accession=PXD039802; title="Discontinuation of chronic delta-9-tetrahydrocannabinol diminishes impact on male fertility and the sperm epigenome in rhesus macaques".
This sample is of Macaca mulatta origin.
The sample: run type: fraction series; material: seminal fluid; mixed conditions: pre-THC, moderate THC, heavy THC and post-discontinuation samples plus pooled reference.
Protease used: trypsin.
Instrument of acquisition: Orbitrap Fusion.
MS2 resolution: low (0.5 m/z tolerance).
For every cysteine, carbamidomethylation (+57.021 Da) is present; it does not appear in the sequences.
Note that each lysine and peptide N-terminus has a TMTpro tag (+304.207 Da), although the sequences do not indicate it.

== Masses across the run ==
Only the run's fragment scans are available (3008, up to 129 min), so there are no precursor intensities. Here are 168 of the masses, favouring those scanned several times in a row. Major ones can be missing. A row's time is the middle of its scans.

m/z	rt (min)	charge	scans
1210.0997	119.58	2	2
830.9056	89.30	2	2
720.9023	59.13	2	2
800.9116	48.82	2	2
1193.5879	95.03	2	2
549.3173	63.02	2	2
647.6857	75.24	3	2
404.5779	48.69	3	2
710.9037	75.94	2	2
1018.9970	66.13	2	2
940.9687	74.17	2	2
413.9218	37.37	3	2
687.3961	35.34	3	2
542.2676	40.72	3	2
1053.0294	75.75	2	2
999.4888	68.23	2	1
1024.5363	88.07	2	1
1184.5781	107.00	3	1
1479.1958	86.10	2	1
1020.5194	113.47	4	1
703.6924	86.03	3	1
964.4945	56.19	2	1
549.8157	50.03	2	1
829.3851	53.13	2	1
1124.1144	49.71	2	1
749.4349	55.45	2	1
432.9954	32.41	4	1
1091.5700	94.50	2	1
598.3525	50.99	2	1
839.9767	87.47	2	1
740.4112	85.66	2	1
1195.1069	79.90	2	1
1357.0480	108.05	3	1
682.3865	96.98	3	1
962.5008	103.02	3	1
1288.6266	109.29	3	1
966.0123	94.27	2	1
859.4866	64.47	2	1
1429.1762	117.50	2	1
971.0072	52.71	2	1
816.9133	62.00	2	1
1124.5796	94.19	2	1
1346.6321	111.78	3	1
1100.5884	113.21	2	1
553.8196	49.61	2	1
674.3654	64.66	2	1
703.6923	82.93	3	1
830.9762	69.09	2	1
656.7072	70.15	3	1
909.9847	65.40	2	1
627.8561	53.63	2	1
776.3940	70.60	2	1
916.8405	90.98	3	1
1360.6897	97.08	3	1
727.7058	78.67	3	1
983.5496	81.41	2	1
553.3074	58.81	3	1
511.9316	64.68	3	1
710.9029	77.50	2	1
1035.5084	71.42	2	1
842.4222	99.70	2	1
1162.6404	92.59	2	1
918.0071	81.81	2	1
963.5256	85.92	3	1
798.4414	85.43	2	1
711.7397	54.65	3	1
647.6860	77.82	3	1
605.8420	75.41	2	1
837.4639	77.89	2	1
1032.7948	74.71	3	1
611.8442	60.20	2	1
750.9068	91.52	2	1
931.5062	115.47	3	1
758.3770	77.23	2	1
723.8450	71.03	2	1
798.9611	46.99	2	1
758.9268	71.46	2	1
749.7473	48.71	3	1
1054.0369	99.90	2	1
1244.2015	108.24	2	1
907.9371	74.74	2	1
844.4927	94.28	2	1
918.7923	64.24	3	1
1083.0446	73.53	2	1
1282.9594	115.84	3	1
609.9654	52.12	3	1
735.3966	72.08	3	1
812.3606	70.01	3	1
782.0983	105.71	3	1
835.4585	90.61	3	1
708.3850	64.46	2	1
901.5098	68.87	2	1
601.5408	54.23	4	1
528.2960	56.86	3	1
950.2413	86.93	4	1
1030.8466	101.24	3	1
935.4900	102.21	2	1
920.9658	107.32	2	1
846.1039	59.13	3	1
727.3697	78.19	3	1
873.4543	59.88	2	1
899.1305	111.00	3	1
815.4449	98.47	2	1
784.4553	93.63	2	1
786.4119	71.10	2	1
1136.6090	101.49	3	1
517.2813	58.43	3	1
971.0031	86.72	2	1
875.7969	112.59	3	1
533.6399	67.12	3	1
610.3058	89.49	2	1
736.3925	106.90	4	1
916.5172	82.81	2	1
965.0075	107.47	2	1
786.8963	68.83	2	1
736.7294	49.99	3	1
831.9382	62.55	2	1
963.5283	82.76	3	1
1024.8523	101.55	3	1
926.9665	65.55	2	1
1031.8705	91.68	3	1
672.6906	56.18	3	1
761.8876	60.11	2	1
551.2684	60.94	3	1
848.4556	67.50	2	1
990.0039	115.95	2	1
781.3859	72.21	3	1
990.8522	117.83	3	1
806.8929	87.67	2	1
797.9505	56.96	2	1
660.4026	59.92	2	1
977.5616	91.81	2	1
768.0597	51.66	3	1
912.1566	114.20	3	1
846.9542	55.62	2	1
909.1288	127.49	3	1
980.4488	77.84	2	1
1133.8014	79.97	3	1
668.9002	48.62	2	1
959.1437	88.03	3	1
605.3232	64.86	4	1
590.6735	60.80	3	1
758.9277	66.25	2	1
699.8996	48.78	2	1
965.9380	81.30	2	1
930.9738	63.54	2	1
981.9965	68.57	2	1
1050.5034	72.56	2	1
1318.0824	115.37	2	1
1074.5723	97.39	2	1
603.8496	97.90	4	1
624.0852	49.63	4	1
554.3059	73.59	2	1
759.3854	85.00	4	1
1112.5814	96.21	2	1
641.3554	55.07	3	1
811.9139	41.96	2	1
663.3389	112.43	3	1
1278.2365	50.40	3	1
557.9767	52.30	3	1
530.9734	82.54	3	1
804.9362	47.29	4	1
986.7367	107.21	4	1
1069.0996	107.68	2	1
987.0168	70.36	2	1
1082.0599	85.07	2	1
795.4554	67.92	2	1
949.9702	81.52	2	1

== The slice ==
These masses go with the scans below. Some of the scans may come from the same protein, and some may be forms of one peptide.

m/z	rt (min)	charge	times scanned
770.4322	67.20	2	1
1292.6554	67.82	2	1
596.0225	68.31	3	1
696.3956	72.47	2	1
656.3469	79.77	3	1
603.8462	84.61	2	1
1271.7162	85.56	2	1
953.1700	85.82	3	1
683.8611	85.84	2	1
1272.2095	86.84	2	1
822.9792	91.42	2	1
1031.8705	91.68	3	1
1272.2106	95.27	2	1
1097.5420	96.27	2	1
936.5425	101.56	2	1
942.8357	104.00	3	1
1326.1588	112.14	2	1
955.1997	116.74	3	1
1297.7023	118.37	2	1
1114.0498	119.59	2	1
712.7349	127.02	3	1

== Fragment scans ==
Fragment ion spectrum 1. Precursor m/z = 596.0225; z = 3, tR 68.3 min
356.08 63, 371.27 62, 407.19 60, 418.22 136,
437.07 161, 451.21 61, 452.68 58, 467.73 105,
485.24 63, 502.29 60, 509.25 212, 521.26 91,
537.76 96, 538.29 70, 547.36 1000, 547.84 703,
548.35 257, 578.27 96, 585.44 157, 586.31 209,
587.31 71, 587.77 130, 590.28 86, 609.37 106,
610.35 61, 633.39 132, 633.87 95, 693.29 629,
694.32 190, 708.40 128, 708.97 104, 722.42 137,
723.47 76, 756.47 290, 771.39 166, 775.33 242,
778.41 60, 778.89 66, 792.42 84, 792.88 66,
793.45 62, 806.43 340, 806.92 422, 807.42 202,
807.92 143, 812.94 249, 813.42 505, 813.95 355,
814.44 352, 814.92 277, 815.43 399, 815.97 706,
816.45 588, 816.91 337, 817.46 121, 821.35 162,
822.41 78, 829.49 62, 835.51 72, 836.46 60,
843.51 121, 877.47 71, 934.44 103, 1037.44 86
Annotation: 371.27 y_3, 547.36 y_9++, 633.39 y_11++, 521.26 b_2, 578.27 b_3, 693.29 b_4, 821.35 b_5, 934.44 b_6, 467.73 b_6++, 708.40 b_10++, 806.92 b_12++, 509.25 y_4-H2O, 609.37 y_5-NH3, 835.51 y_7-NH3, 590.28 parent-H2O+++, 694.32 b_4 isotope, 822.41 b_5 isotope
Sequence: SEGDQLLIVRPVR (99%)
Source protein: V-set and immunoglobulin domain containing 10 like (VSIG10L, F7DFE6)

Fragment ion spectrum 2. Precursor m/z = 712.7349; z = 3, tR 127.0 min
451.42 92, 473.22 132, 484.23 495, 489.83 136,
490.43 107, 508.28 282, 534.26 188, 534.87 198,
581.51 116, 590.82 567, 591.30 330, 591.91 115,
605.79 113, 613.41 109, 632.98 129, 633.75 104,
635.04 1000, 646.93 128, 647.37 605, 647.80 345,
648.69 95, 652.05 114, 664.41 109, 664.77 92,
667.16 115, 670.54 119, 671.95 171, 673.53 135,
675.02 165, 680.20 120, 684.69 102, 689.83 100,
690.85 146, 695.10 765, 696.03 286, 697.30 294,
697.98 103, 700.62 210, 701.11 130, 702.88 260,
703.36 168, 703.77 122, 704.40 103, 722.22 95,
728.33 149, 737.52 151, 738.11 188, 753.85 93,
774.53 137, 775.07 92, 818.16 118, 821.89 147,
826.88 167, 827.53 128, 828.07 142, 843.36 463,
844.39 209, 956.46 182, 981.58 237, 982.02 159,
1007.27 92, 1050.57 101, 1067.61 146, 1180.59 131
Annotation: 484.23 y_4, 613.41 y_5, 728.33 y_6, 843.36 y_7, 956.46 y_8, 1067.61 b_7, 1180.59 b_8, 590.82 b_8++, 647.37 b_9++, 826.88 b_12++, 981.58 b_15++, 664.41 b_3-H2O, 1050.57 b_7-NH3, 844.39 y_7 isotope
Sequence: TYINSLAILDDEPVIR (90%)
Source protein: Protein-glutamine gamma-glutamyltransferase 4 (TGM4, A0A5F8AHV0)

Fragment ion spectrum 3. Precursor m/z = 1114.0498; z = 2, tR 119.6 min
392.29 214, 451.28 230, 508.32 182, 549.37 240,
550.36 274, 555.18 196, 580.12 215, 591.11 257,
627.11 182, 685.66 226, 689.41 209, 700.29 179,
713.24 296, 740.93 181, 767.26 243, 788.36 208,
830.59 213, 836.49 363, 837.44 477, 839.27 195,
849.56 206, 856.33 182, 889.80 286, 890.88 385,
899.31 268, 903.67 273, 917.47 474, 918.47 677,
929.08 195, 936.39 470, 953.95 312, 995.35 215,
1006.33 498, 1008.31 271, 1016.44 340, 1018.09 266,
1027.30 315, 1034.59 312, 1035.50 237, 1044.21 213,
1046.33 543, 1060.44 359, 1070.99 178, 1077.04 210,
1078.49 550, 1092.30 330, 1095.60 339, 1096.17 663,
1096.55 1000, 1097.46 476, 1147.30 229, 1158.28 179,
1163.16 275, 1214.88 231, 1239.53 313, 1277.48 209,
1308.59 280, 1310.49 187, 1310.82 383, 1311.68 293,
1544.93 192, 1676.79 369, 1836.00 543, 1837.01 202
Annotation: 392.29 y_3, 555.18 y_4, 830.59 y_6, 917.47 y_7, 1016.44 y_8, 836.49 b_5, 1310.82 b_9, 1544.93 b_11, 1836.00 b_13, 1311.68 b_9 isotope, 1837.01 b_13 isotope
Sequence: EIMASEVFVSFQYPEF (99%)
Source protein: Protein-glutamine gamma-glutamyltransferase 4 (TGM4, A0A5F8AHV0)

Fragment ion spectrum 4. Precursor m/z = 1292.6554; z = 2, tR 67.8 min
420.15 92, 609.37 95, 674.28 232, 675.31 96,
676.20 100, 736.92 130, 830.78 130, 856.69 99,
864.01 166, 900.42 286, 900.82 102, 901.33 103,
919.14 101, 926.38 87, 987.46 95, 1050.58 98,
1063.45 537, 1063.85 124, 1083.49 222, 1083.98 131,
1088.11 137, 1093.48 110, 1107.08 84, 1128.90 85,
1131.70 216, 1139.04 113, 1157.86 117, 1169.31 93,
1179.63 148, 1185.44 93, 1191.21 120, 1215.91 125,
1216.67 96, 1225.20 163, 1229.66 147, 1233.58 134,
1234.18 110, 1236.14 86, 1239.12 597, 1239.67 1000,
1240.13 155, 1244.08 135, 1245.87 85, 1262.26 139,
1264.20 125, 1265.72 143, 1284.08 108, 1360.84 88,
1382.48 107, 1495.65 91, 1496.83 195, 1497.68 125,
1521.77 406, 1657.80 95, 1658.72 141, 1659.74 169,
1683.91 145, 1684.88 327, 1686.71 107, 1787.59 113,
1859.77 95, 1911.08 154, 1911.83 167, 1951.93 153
Annotation: 674.28 y_6, 900.42 y_8, 1063.45 y_9, 1495.65 y_10, 1658.72 y_11, 420.15 b_1, 926.38 b_5, 1521.77 b_7, 1684.88 b_8, 1911.08 b_10, 675.31 y_6 isotope, 1659.74 y_11 isotope
Sequence: DITYEYKYPEGSPEER (90%)
Source protein: Protein-glutamine gamma-glutamyltransferase 4 (TGM4, A0A5F8AHV0)

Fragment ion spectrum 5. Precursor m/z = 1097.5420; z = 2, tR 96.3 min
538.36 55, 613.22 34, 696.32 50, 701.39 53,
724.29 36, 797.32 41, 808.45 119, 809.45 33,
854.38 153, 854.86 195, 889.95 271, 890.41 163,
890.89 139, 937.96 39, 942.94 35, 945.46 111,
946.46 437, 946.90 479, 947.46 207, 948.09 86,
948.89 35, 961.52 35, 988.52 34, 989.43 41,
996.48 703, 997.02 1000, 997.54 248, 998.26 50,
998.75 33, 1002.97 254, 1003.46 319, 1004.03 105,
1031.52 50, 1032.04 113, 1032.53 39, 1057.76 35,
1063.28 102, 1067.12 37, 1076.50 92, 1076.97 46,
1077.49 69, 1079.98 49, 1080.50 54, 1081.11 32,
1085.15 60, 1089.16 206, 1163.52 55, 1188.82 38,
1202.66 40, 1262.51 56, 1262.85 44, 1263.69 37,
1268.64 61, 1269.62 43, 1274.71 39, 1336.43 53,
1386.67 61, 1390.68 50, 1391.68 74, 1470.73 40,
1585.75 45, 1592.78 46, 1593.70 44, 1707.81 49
Annotation: 1031.52 y_10, 1386.67 y_13, 808.45 b_4, 945.46 b_5, 1076.50 b_6, 1163.52 b_7, 1262.51 b_8, 1390.68 b_9, 1592.78 b_11, 1707.81 b_12, 854.86 b_12++, 889.95 b_13++, 946.90 b_14++, 1003.46 b_15++, 809.45 b_4 isotope, 1593.70 b_11 isotope
Sequence: ENFLHMSVQSDDALLGN (99%)
Source protein: Protein-glutamine gamma-glutamyltransferase 4 (TGM4, A0A5F8AHV0)

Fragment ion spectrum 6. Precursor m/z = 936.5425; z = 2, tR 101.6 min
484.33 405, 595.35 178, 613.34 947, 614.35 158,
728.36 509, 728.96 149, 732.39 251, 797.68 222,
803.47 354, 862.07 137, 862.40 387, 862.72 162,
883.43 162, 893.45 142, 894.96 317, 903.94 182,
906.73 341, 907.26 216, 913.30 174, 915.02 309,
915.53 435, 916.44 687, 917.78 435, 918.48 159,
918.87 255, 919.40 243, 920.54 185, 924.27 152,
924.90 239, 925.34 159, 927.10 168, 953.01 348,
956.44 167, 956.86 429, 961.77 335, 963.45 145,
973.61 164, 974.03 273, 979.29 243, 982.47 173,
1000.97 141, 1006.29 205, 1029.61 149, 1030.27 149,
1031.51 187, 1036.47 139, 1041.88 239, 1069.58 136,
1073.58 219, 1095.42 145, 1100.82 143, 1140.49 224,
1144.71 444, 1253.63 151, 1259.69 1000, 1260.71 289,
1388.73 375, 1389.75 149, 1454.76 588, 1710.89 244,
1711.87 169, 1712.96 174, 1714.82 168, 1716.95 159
Compared with scan 2, the neutral mass is about 264.11 Da lighter. Shared peaks include scan 2's y_4, y_5, y_6 and y_8. Shifted by that mass: that scan's b_7 to 803.47 (b_5 here), b_8 to 916.44 (b_6 here).
Annotation: 484.33 y_4, 613.34 y_5, 728.36 y_6, 956.44 y_8, 1069.58 y_9, 1140.49 y_10, 1253.63 y_11, 1454.76 y_13, 732.39 b_4, 803.47 b_5, 916.44 b_6, 1029.61 b_7, 1144.71 b_8, 1259.69 b_9, 1388.73 b_10, 595.35 y_5-H2O, 614.35 y_5 isotope, 1260.71 b_9 isotope, 1389.75 b_10 isotope
Sequence: INSLAILDDEPVIR (99%)
Source protein: Protein-glutamine gamma-glutamyltransferase 4 (TGM4, A0A5F8AHV0)

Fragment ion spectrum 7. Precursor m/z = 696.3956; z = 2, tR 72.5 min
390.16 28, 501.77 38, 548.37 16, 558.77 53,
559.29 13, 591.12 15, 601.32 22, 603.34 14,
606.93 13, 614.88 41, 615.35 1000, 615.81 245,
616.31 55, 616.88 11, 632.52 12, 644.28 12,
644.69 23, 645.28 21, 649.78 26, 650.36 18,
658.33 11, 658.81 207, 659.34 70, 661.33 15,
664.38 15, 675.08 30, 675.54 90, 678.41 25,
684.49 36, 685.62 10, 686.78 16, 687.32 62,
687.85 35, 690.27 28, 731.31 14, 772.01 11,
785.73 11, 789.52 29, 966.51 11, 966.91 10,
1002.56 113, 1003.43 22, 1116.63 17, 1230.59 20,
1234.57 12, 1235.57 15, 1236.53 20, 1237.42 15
Annotation: 390.16 y_4, 789.52 b_5, 1002.56 b_7, 687.32 parent-H2O++, 1003.43 b_7 isotope
Sequence: TAALQNVNISG (90%)
Source protein: Protein-glutamine gamma-glutamyltransferase 4 (TGM4, A0A5F8AHV0)

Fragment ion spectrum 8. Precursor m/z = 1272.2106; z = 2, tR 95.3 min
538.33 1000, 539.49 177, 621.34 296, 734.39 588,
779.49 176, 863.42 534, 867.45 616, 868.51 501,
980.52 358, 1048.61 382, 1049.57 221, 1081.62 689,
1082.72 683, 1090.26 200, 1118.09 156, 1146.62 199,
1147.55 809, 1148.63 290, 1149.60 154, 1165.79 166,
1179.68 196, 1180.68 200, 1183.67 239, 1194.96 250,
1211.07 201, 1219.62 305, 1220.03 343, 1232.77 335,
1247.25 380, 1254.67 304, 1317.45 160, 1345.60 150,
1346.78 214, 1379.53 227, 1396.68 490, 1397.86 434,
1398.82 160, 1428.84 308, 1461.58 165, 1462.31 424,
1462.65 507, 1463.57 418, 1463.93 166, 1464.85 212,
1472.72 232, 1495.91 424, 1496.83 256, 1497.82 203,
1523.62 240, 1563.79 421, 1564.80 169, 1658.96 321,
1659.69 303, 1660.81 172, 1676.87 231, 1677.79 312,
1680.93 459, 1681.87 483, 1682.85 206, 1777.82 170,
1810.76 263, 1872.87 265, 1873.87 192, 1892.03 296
Annotation: 538.33 y_2, 867.45 y_5, 980.52 y_6, 1081.62 y_7, 1180.68 y_8, 1396.68 y_10, 1495.91 y_11, 1680.93 y_13, 621.34 b_3, 734.39 b_4, 863.42 b_5, 1048.61 b_7, 1147.55 b_8, 1462.65 b_11, 1563.79 b_12, 1676.87 b_13, 1777.82 b_14, 1345.60 b_10-H2O, 539.49 y_2 isotope, 1049.57 b_7 isotope, 1148.63 b_8 isotope, 1397.86 y_10 isotope, 1463.57 b_11 isotope, 1496.83 y_11 isotope, 1564.80 b_12 isotope, 1681.87 y_13 isotope
Sequence: TSQIQ[Deamidated]GQVSEVTLTLDSK (90%); TSQIQGQ[Deamidated]VSEVTLTLDSK (5%)
Source protein: Protein-glutamine gamma-glutamyltransferase 4 (TGM4, A0A5F8AHV0)

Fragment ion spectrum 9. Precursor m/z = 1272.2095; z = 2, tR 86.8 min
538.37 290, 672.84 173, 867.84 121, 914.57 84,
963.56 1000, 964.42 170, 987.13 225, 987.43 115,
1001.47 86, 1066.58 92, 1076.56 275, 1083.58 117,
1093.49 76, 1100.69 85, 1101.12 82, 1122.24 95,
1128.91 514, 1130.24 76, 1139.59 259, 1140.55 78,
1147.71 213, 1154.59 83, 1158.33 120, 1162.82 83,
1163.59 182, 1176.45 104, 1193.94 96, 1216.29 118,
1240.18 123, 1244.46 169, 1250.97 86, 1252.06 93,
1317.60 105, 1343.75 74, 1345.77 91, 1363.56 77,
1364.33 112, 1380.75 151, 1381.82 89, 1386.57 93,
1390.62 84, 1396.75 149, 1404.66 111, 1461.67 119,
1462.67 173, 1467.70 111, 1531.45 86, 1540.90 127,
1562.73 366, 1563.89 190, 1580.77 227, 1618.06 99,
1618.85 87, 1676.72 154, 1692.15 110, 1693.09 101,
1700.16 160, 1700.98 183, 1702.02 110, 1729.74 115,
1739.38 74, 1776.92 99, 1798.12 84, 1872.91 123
Annotation: 538.37 y_2, 1396.75 y_10, 1147.71 b_8, 1363.56 b_10, 1462.67 b_11, 1676.72 b_13, 963.56 y_6-NH3, 1345.77 b_10-H2O, 1872.91 b_15-H2O, 964.42 y_6-NH3 isotope
Sequence: TSQ[Deamidated]IQGQVSEVTLTLDSK (20%); TSQIQ[Deamidated]GQVSEVTLTLDSK (20%); TSQIQGQ[Deamidated]VSEVTLTLDSK (15%); something else (45%)
Source protein: Protein-glutamine gamma-glutamyltransferase 4 (TGM4, A0A5F8AHV0), if the peptide is right

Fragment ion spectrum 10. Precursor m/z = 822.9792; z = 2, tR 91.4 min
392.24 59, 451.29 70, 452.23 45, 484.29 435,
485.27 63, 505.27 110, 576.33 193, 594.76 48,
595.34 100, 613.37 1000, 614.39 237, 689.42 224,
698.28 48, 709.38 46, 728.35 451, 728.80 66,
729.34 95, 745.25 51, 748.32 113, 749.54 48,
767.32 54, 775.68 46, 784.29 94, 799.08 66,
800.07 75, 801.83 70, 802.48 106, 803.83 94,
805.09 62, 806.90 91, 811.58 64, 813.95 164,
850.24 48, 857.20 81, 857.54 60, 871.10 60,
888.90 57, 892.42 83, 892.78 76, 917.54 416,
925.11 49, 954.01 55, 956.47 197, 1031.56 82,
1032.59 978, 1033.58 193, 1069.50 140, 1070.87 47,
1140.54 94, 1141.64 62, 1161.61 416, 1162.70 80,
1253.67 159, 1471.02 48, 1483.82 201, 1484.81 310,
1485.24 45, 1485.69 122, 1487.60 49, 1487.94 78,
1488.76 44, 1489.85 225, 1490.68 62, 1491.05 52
Compared with scan 6, this peptide measures about 227.13 Da lighter. Shared peaks include scan 6's y_4, y_5, y_6, y_8, y_9, y_10 and y_11. Shifted by that mass: scan 6's b_4 to 505.27 (b_2 here), b_5 to 576.33 (b_3 here), b_6 to 689.42 (b_4 here), b_7 to 802.48 (b_5 here), b_8 to 917.54 (b_6 here).
Annotation: 484.29 y_4, 613.37 y_5, 728.35 y_6, 956.47 y_8, 1069.50 y_9, 1140.54 y_10, 1253.67 y_11, 392.24 b_1, 505.27 b_2, 576.33 b_3, 689.42 b_4, 802.48 b_5, 917.54 b_6, 1032.59 b_7, 1161.61 b_8, 595.34 y_5-H2O, 813.95 parent-H2O++, 485.27 y_4 isotope, 614.39 y_5 isotope, 1033.58 b_7 isotope, 1141.64 y_10 isotope, 1162.70 b_8 isotope
Sequence: SLAILDDEPVIR (99%)
Source protein: Protein-glutamine gamma-glutamyltransferase 4 (TGM4, A0A5F8AHV0)

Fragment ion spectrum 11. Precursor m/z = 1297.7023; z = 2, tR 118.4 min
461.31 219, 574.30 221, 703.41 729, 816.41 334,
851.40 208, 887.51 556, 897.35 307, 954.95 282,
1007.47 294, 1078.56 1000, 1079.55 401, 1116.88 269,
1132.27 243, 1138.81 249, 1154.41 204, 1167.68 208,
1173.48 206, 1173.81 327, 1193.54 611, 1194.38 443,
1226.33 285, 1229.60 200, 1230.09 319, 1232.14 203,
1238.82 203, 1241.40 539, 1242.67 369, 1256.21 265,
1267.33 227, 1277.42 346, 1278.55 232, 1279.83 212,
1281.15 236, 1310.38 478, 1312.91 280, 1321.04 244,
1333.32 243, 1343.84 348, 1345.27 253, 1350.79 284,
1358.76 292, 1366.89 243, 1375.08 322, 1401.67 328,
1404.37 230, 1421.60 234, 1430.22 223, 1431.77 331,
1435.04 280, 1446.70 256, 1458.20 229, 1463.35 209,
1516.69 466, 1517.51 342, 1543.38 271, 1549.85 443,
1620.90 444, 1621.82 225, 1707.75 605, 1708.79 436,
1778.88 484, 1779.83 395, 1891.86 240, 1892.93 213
Annotation: 851.40 y_7, 1007.47 y_9, 1078.56 y_10, 1193.54 y_11, 1421.60 y_13, 1549.85 y_14, 1620.90 y_15, 1707.75 y_16, 1778.88 y_17, 1891.86 y_18, 461.31 b_2, 574.30 b_3, 703.41 b_4, 816.41 b_5, 887.51 b_6, 1173.81 b_9, 1401.67 b_11, 1516.69 b_12, 1079.55 y_10 isotope, 1194.38 y_11 isotope, 1517.51 b_12 isotope, 1621.82 y_15 isotope, 1708.79 y_16 isotope, 1779.83 y_17 isotope, 1892.93 y_18 isotope
Sequence: GVLELASAQLDDAGVYTAEVIR (99%)
Source protein: V-set and immunoglobulin domain containing 10 like (VSIG10L, F7DFE6)

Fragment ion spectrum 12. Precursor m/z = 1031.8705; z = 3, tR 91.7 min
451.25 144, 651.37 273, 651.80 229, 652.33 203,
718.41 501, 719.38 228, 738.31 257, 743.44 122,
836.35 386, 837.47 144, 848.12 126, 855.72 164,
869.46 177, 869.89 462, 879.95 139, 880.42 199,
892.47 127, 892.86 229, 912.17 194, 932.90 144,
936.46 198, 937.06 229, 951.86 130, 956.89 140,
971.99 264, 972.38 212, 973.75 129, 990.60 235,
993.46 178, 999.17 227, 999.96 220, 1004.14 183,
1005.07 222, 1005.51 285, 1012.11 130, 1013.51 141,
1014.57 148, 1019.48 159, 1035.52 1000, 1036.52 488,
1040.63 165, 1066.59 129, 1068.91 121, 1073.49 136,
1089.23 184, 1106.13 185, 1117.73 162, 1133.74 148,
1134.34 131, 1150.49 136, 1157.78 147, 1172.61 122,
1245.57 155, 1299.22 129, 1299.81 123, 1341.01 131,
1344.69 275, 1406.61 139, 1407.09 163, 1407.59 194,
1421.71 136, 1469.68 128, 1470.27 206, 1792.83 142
Annotation: 738.31 y_8, 1035.52 y_11, 1150.49 y_12, 1421.71 y_15, 651.37 b_10++, 743.44 b_12++, 836.35 b_13++, 880.42 b_14++, 936.46 b_15++, 971.99 b_16++, 990.60 a_7, 1036.52 y_11 isotope
Sequence: CAAASRPPADIAWSLADPAEAAVPAGPR as its M+1 isotope (90%)
Source protein: V-set and immunoglobulin domain containing 10 like (VSIG10L, F7DFE6)

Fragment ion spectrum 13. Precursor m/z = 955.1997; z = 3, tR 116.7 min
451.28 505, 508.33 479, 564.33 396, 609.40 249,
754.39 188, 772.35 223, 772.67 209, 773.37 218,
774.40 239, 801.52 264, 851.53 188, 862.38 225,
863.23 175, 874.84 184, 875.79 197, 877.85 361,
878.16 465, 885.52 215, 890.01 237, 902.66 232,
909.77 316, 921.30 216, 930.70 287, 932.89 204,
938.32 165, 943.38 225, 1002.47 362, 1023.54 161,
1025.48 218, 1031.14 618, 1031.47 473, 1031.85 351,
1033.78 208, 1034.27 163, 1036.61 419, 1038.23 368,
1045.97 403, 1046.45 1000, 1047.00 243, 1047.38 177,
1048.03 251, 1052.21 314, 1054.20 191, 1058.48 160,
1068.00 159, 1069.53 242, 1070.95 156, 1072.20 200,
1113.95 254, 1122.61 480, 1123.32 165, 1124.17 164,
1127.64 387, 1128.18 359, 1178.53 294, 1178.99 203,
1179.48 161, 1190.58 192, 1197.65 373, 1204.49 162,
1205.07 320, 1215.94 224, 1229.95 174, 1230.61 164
Annotation: 451.28 y_1, 508.33 y_2, 609.40 y_3, 772.35 y_4, 885.52 y_5, 1127.64 y_7, 564.33 y_7++, 774.40 y_11++, 874.84 y_13++, 1038.23 y_16++, 1002.47 b_7, 1046.45 b_17++, 1128.18 b_18++, 1178.53 b_19++, 754.39 y_4-H2O
Sequence: TAALQNVNISGSFELQ[Deamidated]LYTGK (65%); TAALQNVNISGSFELQLYTGK as its M+1 isotope (30%)
Source protein: Protein-glutamine gamma-glutamyltransferase 4 (TGM4, A0A5F8AHV0)

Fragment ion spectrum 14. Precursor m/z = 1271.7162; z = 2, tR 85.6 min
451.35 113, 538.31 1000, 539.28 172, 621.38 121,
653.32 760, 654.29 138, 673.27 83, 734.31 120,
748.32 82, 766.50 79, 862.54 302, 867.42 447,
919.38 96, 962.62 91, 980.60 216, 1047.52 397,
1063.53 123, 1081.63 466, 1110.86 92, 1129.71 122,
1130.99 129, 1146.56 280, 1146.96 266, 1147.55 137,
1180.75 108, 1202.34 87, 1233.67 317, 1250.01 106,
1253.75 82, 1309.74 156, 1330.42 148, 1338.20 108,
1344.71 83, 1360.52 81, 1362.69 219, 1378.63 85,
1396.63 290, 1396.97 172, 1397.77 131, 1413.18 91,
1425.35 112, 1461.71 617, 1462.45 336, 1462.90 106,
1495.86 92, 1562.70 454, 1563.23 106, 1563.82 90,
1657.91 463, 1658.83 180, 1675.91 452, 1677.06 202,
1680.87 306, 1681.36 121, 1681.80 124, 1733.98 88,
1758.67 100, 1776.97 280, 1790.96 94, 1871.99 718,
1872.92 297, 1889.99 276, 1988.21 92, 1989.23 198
Compared with scan 8, the neutral mass is about 0.99 Da lighter. Recurring here: that scan's y_2, y_5, y_6, y_7, y_8, y_10, y_11 and y_13.
Annotation: 451.35 y_1, 538.31 y_2, 653.32 y_3, 766.50 y_4, 867.42 y_5, 980.60 y_6, 1081.63 y_7, 1180.75 y_8, 1309.74 y_9, 1396.63 y_10, 1495.86 y_11, 1680.87 y_13, 621.38 b_3, 734.31 b_4, 862.54 b_5, 919.38 b_6, 1047.52 b_7, 1146.56 b_8, 1233.67 b_9, 1362.69 b_10, 1461.71 b_11, 1562.70 b_12, 1675.91 b_13, 1776.97 b_14, 1889.99 b_15, 962.62 y_6-H2O, 1063.53 y_7-H2O, 1790.96 y_14-H2O, 1129.71 b_8-NH3, 1344.71 b_10-H2O, 1657.91 b_13-H2O, 1871.99 b_15-H2O, 748.32 y_11++ or y_4-H2O, 539.28 y_2 isotope, 654.29 y_3 isotope, 1677.06 b_13 isotope, 1872.92 b_15-H2O isotope
Sequence: TSQIQGQVSEVTLTLDSK (99%)
Source protein: Protein-glutamine gamma-glutamyltransferase 4 (TGM4, A0A5F8AHV0)

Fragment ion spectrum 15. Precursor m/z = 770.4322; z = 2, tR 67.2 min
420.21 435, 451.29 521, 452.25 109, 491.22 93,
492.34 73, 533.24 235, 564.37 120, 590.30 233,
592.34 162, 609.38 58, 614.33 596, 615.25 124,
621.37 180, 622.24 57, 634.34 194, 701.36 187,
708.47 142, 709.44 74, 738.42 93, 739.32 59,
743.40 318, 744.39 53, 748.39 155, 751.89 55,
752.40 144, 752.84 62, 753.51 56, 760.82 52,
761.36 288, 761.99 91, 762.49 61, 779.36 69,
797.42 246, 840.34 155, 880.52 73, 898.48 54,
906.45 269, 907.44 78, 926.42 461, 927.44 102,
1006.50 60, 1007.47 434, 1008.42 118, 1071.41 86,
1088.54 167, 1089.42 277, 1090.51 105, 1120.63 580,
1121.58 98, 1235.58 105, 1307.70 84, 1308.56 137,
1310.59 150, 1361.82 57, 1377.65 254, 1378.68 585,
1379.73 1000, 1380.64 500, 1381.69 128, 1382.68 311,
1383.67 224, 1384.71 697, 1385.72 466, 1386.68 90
Relative to scan 4, this peptide measures about 1044.45 Da lighter. The peaks in common include that scan's b_1 and b_5. Shifted by that mass: that scan's y_10 to 451.29 (y_1 here), y_11 to 614.33 (y_2 here).
Annotation: 451.29 y_1, 614.33 y_2, 743.40 y_3, 906.45 y_4, 1007.47 y_5, 1120.63 y_6, 420.21 b_1, 533.24 b_2, 634.34 b_3, 797.42 b_4, 926.42 b_5, 1089.42 b_6, 779.36 b_4-H2O, 1071.41 b_6-H2O, 898.48 a_5, 761.36 parent-H2O++, 452.25 y_1 isotope, 615.25 y_2 isotope, 744.39 y_3 isotope, 907.44 y_4 isotope, 927.44 b_5 isotope, 1008.42 y_5 isotope, 1090.51 b_6 isotope, 1121.58 y_6 isotope
Sequence: DITYEYK (99%)
Source protein: Protein-glutamine gamma-glutamyltransferase 4 (TGM4, A0A5F8AHV0)

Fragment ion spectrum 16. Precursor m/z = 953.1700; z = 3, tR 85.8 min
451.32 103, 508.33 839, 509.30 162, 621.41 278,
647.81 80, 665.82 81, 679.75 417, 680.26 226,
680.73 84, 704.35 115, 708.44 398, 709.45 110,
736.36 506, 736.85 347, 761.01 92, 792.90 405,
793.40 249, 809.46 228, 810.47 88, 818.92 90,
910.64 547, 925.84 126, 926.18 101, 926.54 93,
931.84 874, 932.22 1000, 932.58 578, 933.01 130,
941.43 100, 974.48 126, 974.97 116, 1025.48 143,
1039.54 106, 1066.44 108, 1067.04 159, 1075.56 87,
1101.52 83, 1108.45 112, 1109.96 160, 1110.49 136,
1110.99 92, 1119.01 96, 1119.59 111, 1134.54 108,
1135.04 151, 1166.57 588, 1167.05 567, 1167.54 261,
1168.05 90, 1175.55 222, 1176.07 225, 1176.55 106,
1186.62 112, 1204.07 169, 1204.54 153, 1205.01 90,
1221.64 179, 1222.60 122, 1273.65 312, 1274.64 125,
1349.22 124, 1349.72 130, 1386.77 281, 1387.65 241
Annotation: 451.32 y_1, 508.33 y_2, 621.41 y_3, 708.44 y_4, 809.46 y_5, 910.64 y_6, 1039.54 y_7, 1186.62 y_8, 1273.65 y_9, 1386.77 y_10, 818.92 y_12++, 1108.45 b_7, 1221.64 b_8, 679.75 b_9++, 736.36 b_10++, 792.90 b_11++, 974.48 b_14++, 1025.48 b_15++, 1075.56 b_16++, 1119.01 b_17++, 1176.07 b_18++, 704.35 b_4-H2O, 1166.57 b_18-H2O++, 1204.07 b_19++ or y_19++, 509.30 y_2 isotope, 709.45 y_4 isotope, 810.47 y_5 isotope, 1222.60 b_8 isotope, 1274.64 y_9 isotope, 1387.65 y_10 isotope
Sequence: M[Oxidation]VNGQEELHIISM[Oxidation]ETTSIGK (99%)
Source protein: Protein-glutamine gamma-glutamyltransferase 4 (TGM4, A0A5F8AHV0)

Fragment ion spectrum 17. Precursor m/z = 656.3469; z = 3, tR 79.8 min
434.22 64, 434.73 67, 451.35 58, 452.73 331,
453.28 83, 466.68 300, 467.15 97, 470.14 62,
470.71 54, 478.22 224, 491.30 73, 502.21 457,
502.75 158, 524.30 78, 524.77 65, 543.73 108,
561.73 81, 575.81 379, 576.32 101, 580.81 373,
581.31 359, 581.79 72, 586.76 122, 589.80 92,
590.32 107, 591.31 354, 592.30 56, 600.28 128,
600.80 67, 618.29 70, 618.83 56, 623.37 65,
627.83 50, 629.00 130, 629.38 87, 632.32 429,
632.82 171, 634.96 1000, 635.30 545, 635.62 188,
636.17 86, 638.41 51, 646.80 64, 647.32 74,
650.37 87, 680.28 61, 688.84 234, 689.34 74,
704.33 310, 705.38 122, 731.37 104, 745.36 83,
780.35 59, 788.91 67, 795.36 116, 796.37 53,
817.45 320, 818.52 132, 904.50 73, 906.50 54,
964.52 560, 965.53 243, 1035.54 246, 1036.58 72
Annotation: 478.22 y_4, 591.31 y_5, 704.33 y_6, 817.45 y_7, 964.52 y_8, 1035.54 y_9, 586.76 y_10++, 434.22 b_1, 795.36 b_4, 466.68 b_5++, 502.21 b_6++, 575.81 b_7++, 632.32 b_8++, 688.84 b_9++, 745.36 b_10++, 788.91 b_11++, 650.37 parent-H2O+++, 592.30 y_5 isotope, 705.38 y_6 isotope, 796.37 b_4 isotope, 818.52 y_7 isotope, 965.53 y_8 isotope, 1036.58 y_9 isotope
Sequence: Q[Deamidated]VM[Oxidation]DHAFLLLSSER (98%)
Source protein: Protein-glutamine gamma-glutamyltransferase 4 (TGM4, A0A5F8AHV0)

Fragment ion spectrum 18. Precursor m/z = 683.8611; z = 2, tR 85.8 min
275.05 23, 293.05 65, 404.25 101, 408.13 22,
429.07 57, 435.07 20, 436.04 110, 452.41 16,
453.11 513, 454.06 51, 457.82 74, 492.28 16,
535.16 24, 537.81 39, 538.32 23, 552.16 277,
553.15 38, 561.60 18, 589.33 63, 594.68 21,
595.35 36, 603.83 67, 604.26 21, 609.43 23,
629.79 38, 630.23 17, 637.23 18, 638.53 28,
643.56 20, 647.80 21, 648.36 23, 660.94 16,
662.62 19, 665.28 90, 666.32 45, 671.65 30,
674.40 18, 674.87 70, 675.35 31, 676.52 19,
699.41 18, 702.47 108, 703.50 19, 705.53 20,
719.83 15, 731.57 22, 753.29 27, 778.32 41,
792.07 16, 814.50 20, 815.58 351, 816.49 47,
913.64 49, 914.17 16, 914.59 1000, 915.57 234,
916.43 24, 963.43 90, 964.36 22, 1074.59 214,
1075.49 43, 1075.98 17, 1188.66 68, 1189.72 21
Annotation: 293.05 y_2, 453.11 y_3, 552.16 y_4, 665.28 y_5, 778.32 y_6, 963.43 y_8, 404.25 b_1, 589.33 b_3, 702.47 b_4, 815.58 b_5, 914.59 b_6, 1074.59 b_7, 1188.66 b_8, 275.05 y_2-H2O, 436.04 y_3-NH3, 535.16 y_4-NH3, 674.87 parent-H2O++, 454.06 y_3 isotope, 553.15 y_4 isotope, 666.32 y_5 isotope, 703.50 b_4 isotope, 816.49 b_5 isotope, 915.57 b_6 isotope, 964.36 y_8 isotope, 1075.49 b_7 isotope, 1189.72 b_8 isotope
Sequence: VGQLLVCNC (99%)
Source protein: Protein-glutamine gamma-glutamyltransferase 4 (TGM4, A0A5F8AHV0)

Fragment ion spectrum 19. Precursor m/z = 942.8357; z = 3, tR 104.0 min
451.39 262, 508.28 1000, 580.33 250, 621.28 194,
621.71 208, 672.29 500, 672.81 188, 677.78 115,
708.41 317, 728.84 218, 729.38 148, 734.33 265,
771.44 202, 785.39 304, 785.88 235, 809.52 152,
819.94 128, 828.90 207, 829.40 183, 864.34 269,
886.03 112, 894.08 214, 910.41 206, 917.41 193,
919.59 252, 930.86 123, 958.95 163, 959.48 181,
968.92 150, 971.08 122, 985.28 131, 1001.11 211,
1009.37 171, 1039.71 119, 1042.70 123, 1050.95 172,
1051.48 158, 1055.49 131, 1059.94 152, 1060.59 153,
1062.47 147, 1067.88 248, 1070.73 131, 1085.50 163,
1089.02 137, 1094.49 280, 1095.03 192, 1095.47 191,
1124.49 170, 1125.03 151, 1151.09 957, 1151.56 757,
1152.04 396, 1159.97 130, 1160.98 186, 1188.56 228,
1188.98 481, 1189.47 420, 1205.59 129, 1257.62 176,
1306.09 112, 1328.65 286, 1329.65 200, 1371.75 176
Compared with scan 16, the neutral mass is about 31.00 Da lighter. The peaks in common include scan 16's y_1, y_2, y_3, y_4, y_5, y_6 and y_7. Shifted by that mass, divided by the ion's charge: scan 16's b_14++ to 958.95, b_16++ to 1059.94.
Annotation: 451.39 y_1, 508.28 y_2, 621.28 y_3, 708.41 y_4, 809.52 y_5, 910.41 y_6, 1039.71 y_7, 1257.62 y_9, 1089.02 y_17++, 672.29 b_9++, 728.84 b_10++, 785.39 b_11++, 828.90 b_12++, 958.95 b_14++, 1009.37 b_15++, 1059.94 b_16++, 1159.97 b_18++, 1188.98 b_19++, 1189.47 b_8-NH3, 1151.09 b_18-H2O++
Sequence: MVN[Deamidated]GQEELHIISMETTSIGK (95%)
Source protein: Protein-glutamine gamma-glutamyltransferase 4 (TGM4, A0A5F8AHV0)

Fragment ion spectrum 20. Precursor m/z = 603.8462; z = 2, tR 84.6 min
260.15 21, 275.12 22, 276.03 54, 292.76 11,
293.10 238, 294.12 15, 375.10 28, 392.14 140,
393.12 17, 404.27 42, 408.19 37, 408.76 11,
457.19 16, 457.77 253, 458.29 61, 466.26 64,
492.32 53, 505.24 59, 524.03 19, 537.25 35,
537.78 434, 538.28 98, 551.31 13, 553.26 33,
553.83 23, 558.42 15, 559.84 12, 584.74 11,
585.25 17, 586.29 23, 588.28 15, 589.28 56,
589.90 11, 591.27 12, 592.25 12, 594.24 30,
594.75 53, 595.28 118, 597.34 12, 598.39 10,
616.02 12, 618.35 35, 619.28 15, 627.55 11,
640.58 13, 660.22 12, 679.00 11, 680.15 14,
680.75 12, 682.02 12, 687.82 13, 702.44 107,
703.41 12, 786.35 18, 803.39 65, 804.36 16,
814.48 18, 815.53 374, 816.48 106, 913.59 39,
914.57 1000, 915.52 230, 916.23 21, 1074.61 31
Against scan 18, this peptide measures about 160.03 Da lighter. The peaks in common include scan 18's b_1, b_3, b_4, b_5, b_6 and b_7. Shifted by that mass: that scan's y_3 to 293.10 (y_2 here), y_4 to 392.14 (y_3 here), y_5 to 505.24 (y_4 here), y_6 to 618.35 (y_5 here), y_8 to 803.39 (y_7 here).
Annotation: 293.10 y_2, 392.14 y_3, 505.24 y_4, 618.35 y_5, 803.39 y_7, 404.27 b_1, 589.28 b_3, 702.44 b_4, 815.53 b_5, 914.57 b_6, 1074.61 b_7, 275.12 y_2-H2O, 276.03 y_2-NH3, 375.10 y_3-NH3, 594.75 parent-H2O++, 393.12 y_3 isotope, 619.28 y_5 isotope, 703.41 b_4 isotope, 804.36 y_7 isotope, 816.48 b_5 isotope, 915.52 b_6 isotope
Sequence: VGQLLVCN (99%)
Source protein: Protein-glutamine gamma-glutamyltransferase 4 (TGM4, A0A5F8AHV0)

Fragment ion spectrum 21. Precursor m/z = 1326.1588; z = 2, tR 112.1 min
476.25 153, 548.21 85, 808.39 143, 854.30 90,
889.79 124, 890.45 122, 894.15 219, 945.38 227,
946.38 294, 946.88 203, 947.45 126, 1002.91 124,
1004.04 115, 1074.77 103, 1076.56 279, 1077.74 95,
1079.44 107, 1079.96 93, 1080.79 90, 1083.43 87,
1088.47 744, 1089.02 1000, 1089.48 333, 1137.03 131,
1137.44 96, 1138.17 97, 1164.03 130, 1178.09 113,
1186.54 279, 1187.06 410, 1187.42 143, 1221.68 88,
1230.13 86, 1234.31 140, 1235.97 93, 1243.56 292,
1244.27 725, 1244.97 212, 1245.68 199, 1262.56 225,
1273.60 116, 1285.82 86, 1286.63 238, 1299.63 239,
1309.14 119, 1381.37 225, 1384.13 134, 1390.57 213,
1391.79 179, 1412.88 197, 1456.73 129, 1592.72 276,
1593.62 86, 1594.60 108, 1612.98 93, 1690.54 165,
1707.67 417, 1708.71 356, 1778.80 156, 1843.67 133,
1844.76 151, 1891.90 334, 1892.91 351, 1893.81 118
Relative to scan 5, the neutral mass is about 457.23 Da heavier. Shared peaks include that scan's b_4, b_5, b_6, b_8, b_9, b_11, b_12 and b_13++. Shifted by that mass: that scan's y_13 to 1843.67 (y_17 here).
Annotation: 476.25 y_4, 1843.67 y_17, 548.21 b_2, 808.39 b_4, 945.38 b_5, 1076.56 b_6, 1262.56 b_8, 1390.57 b_9, 1592.72 b_11, 1707.67 b_12, 854.30 b_12++, 1778.80 b_13, 889.79 b_13++, 1891.90 b_14, 946.38 b_14++, 1002.91 b_15++, 1089.02 b_17++, 1137.03 b_18++, 1187.06 b_19++, 1245.68 b_8-NH3, 1243.56 y_12-H2O or b_20++, 1077.74 b_6 isotope, 1593.62 b_11 isotope, 1708.71 b_12 isotope, 1844.76 y_17 isotope, 1892.91 b_14 isotope
Sequence: ENFLHMSVQSDDALLGNPVNF (99%)
Source protein: Protein-glutamine gamma-glutamyltransferase 4 (TGM4, A0A5F8AHV0)

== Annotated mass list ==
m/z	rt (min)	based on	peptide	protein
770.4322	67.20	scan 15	DITYEYK	TGM4
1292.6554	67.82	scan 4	DITYEYKYPEGSPEER	TGM4
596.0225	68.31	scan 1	SEGDQLLIVRPVR	VSIG10L
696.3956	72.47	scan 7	TAALQNVNISG	TGM4
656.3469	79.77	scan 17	Q[Deamidated]VM[Oxidation]DHAFLLLSSER	TGM4
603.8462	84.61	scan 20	VGQLLVCN	TGM4
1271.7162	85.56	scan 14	TSQIQGQVSEVTLTLDSK	TGM4
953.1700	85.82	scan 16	M[Oxidation]VNGQEELHIISM[Oxidation]ETTSIGK	TGM4
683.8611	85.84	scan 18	VGQLLVCNC	TGM4
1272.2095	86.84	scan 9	TSQ[Deamidated]IQGQVSEVTLTLDSK (only a guess)	TGM4, if the peptide is right
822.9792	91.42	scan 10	SLAILDDEPVIR	TGM4
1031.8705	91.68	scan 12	CAAASRPPADIAWSLADPAEAAVPAGPR as its M+1 isotope	VSIG10L
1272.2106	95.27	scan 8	TSQIQ[Deamidated]GQVSEVTLTLDSK (site uncertain)	TGM4
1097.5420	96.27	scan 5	ENFLHMSVQSDDALLGN	TGM4
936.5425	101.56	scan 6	INSLAILDDEPVIR	TGM4
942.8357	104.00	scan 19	MVN[Deamidated]GQEELHIISMETTSIGK	TGM4
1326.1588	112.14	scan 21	ENFLHMSVQSDDALLGNPVNF	TGM4
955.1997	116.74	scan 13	TAALQNVNISGSFELQ[Deamidated]LYTGK (uncertain)	TGM4
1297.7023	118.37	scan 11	GVLELASAQLDDAGVYTAEVIR	VSIG10L
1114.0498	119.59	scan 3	EIMASEVFVSFQYPEF	TGM4
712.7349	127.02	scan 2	TYINSLAILDDEPVIR	TGM4

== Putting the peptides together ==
- Scans 1, 11 and 12: 3 peptides of V-set and immunoglobulin domain containing 10 like (VSIG10L, F7DFE6). These scans cover residues 326-347, 422-434 and 492-519 of its 999 residues.
- Scans 2, 3, 4, 5, 6, 7, 8, 10, 13, 14, 15, 16, 17, 18, 19, 20 and 21: 15 peptides of Protein-glutamine gamma-glutamyltransferase 4 (TGM4, A0A5F8AHV0). These scans cover residues 400-419, 433-462, 470-490, 498-518, 529-562, 574-589 and 599-607 of its 684 residues. Scan 9 may belong here too.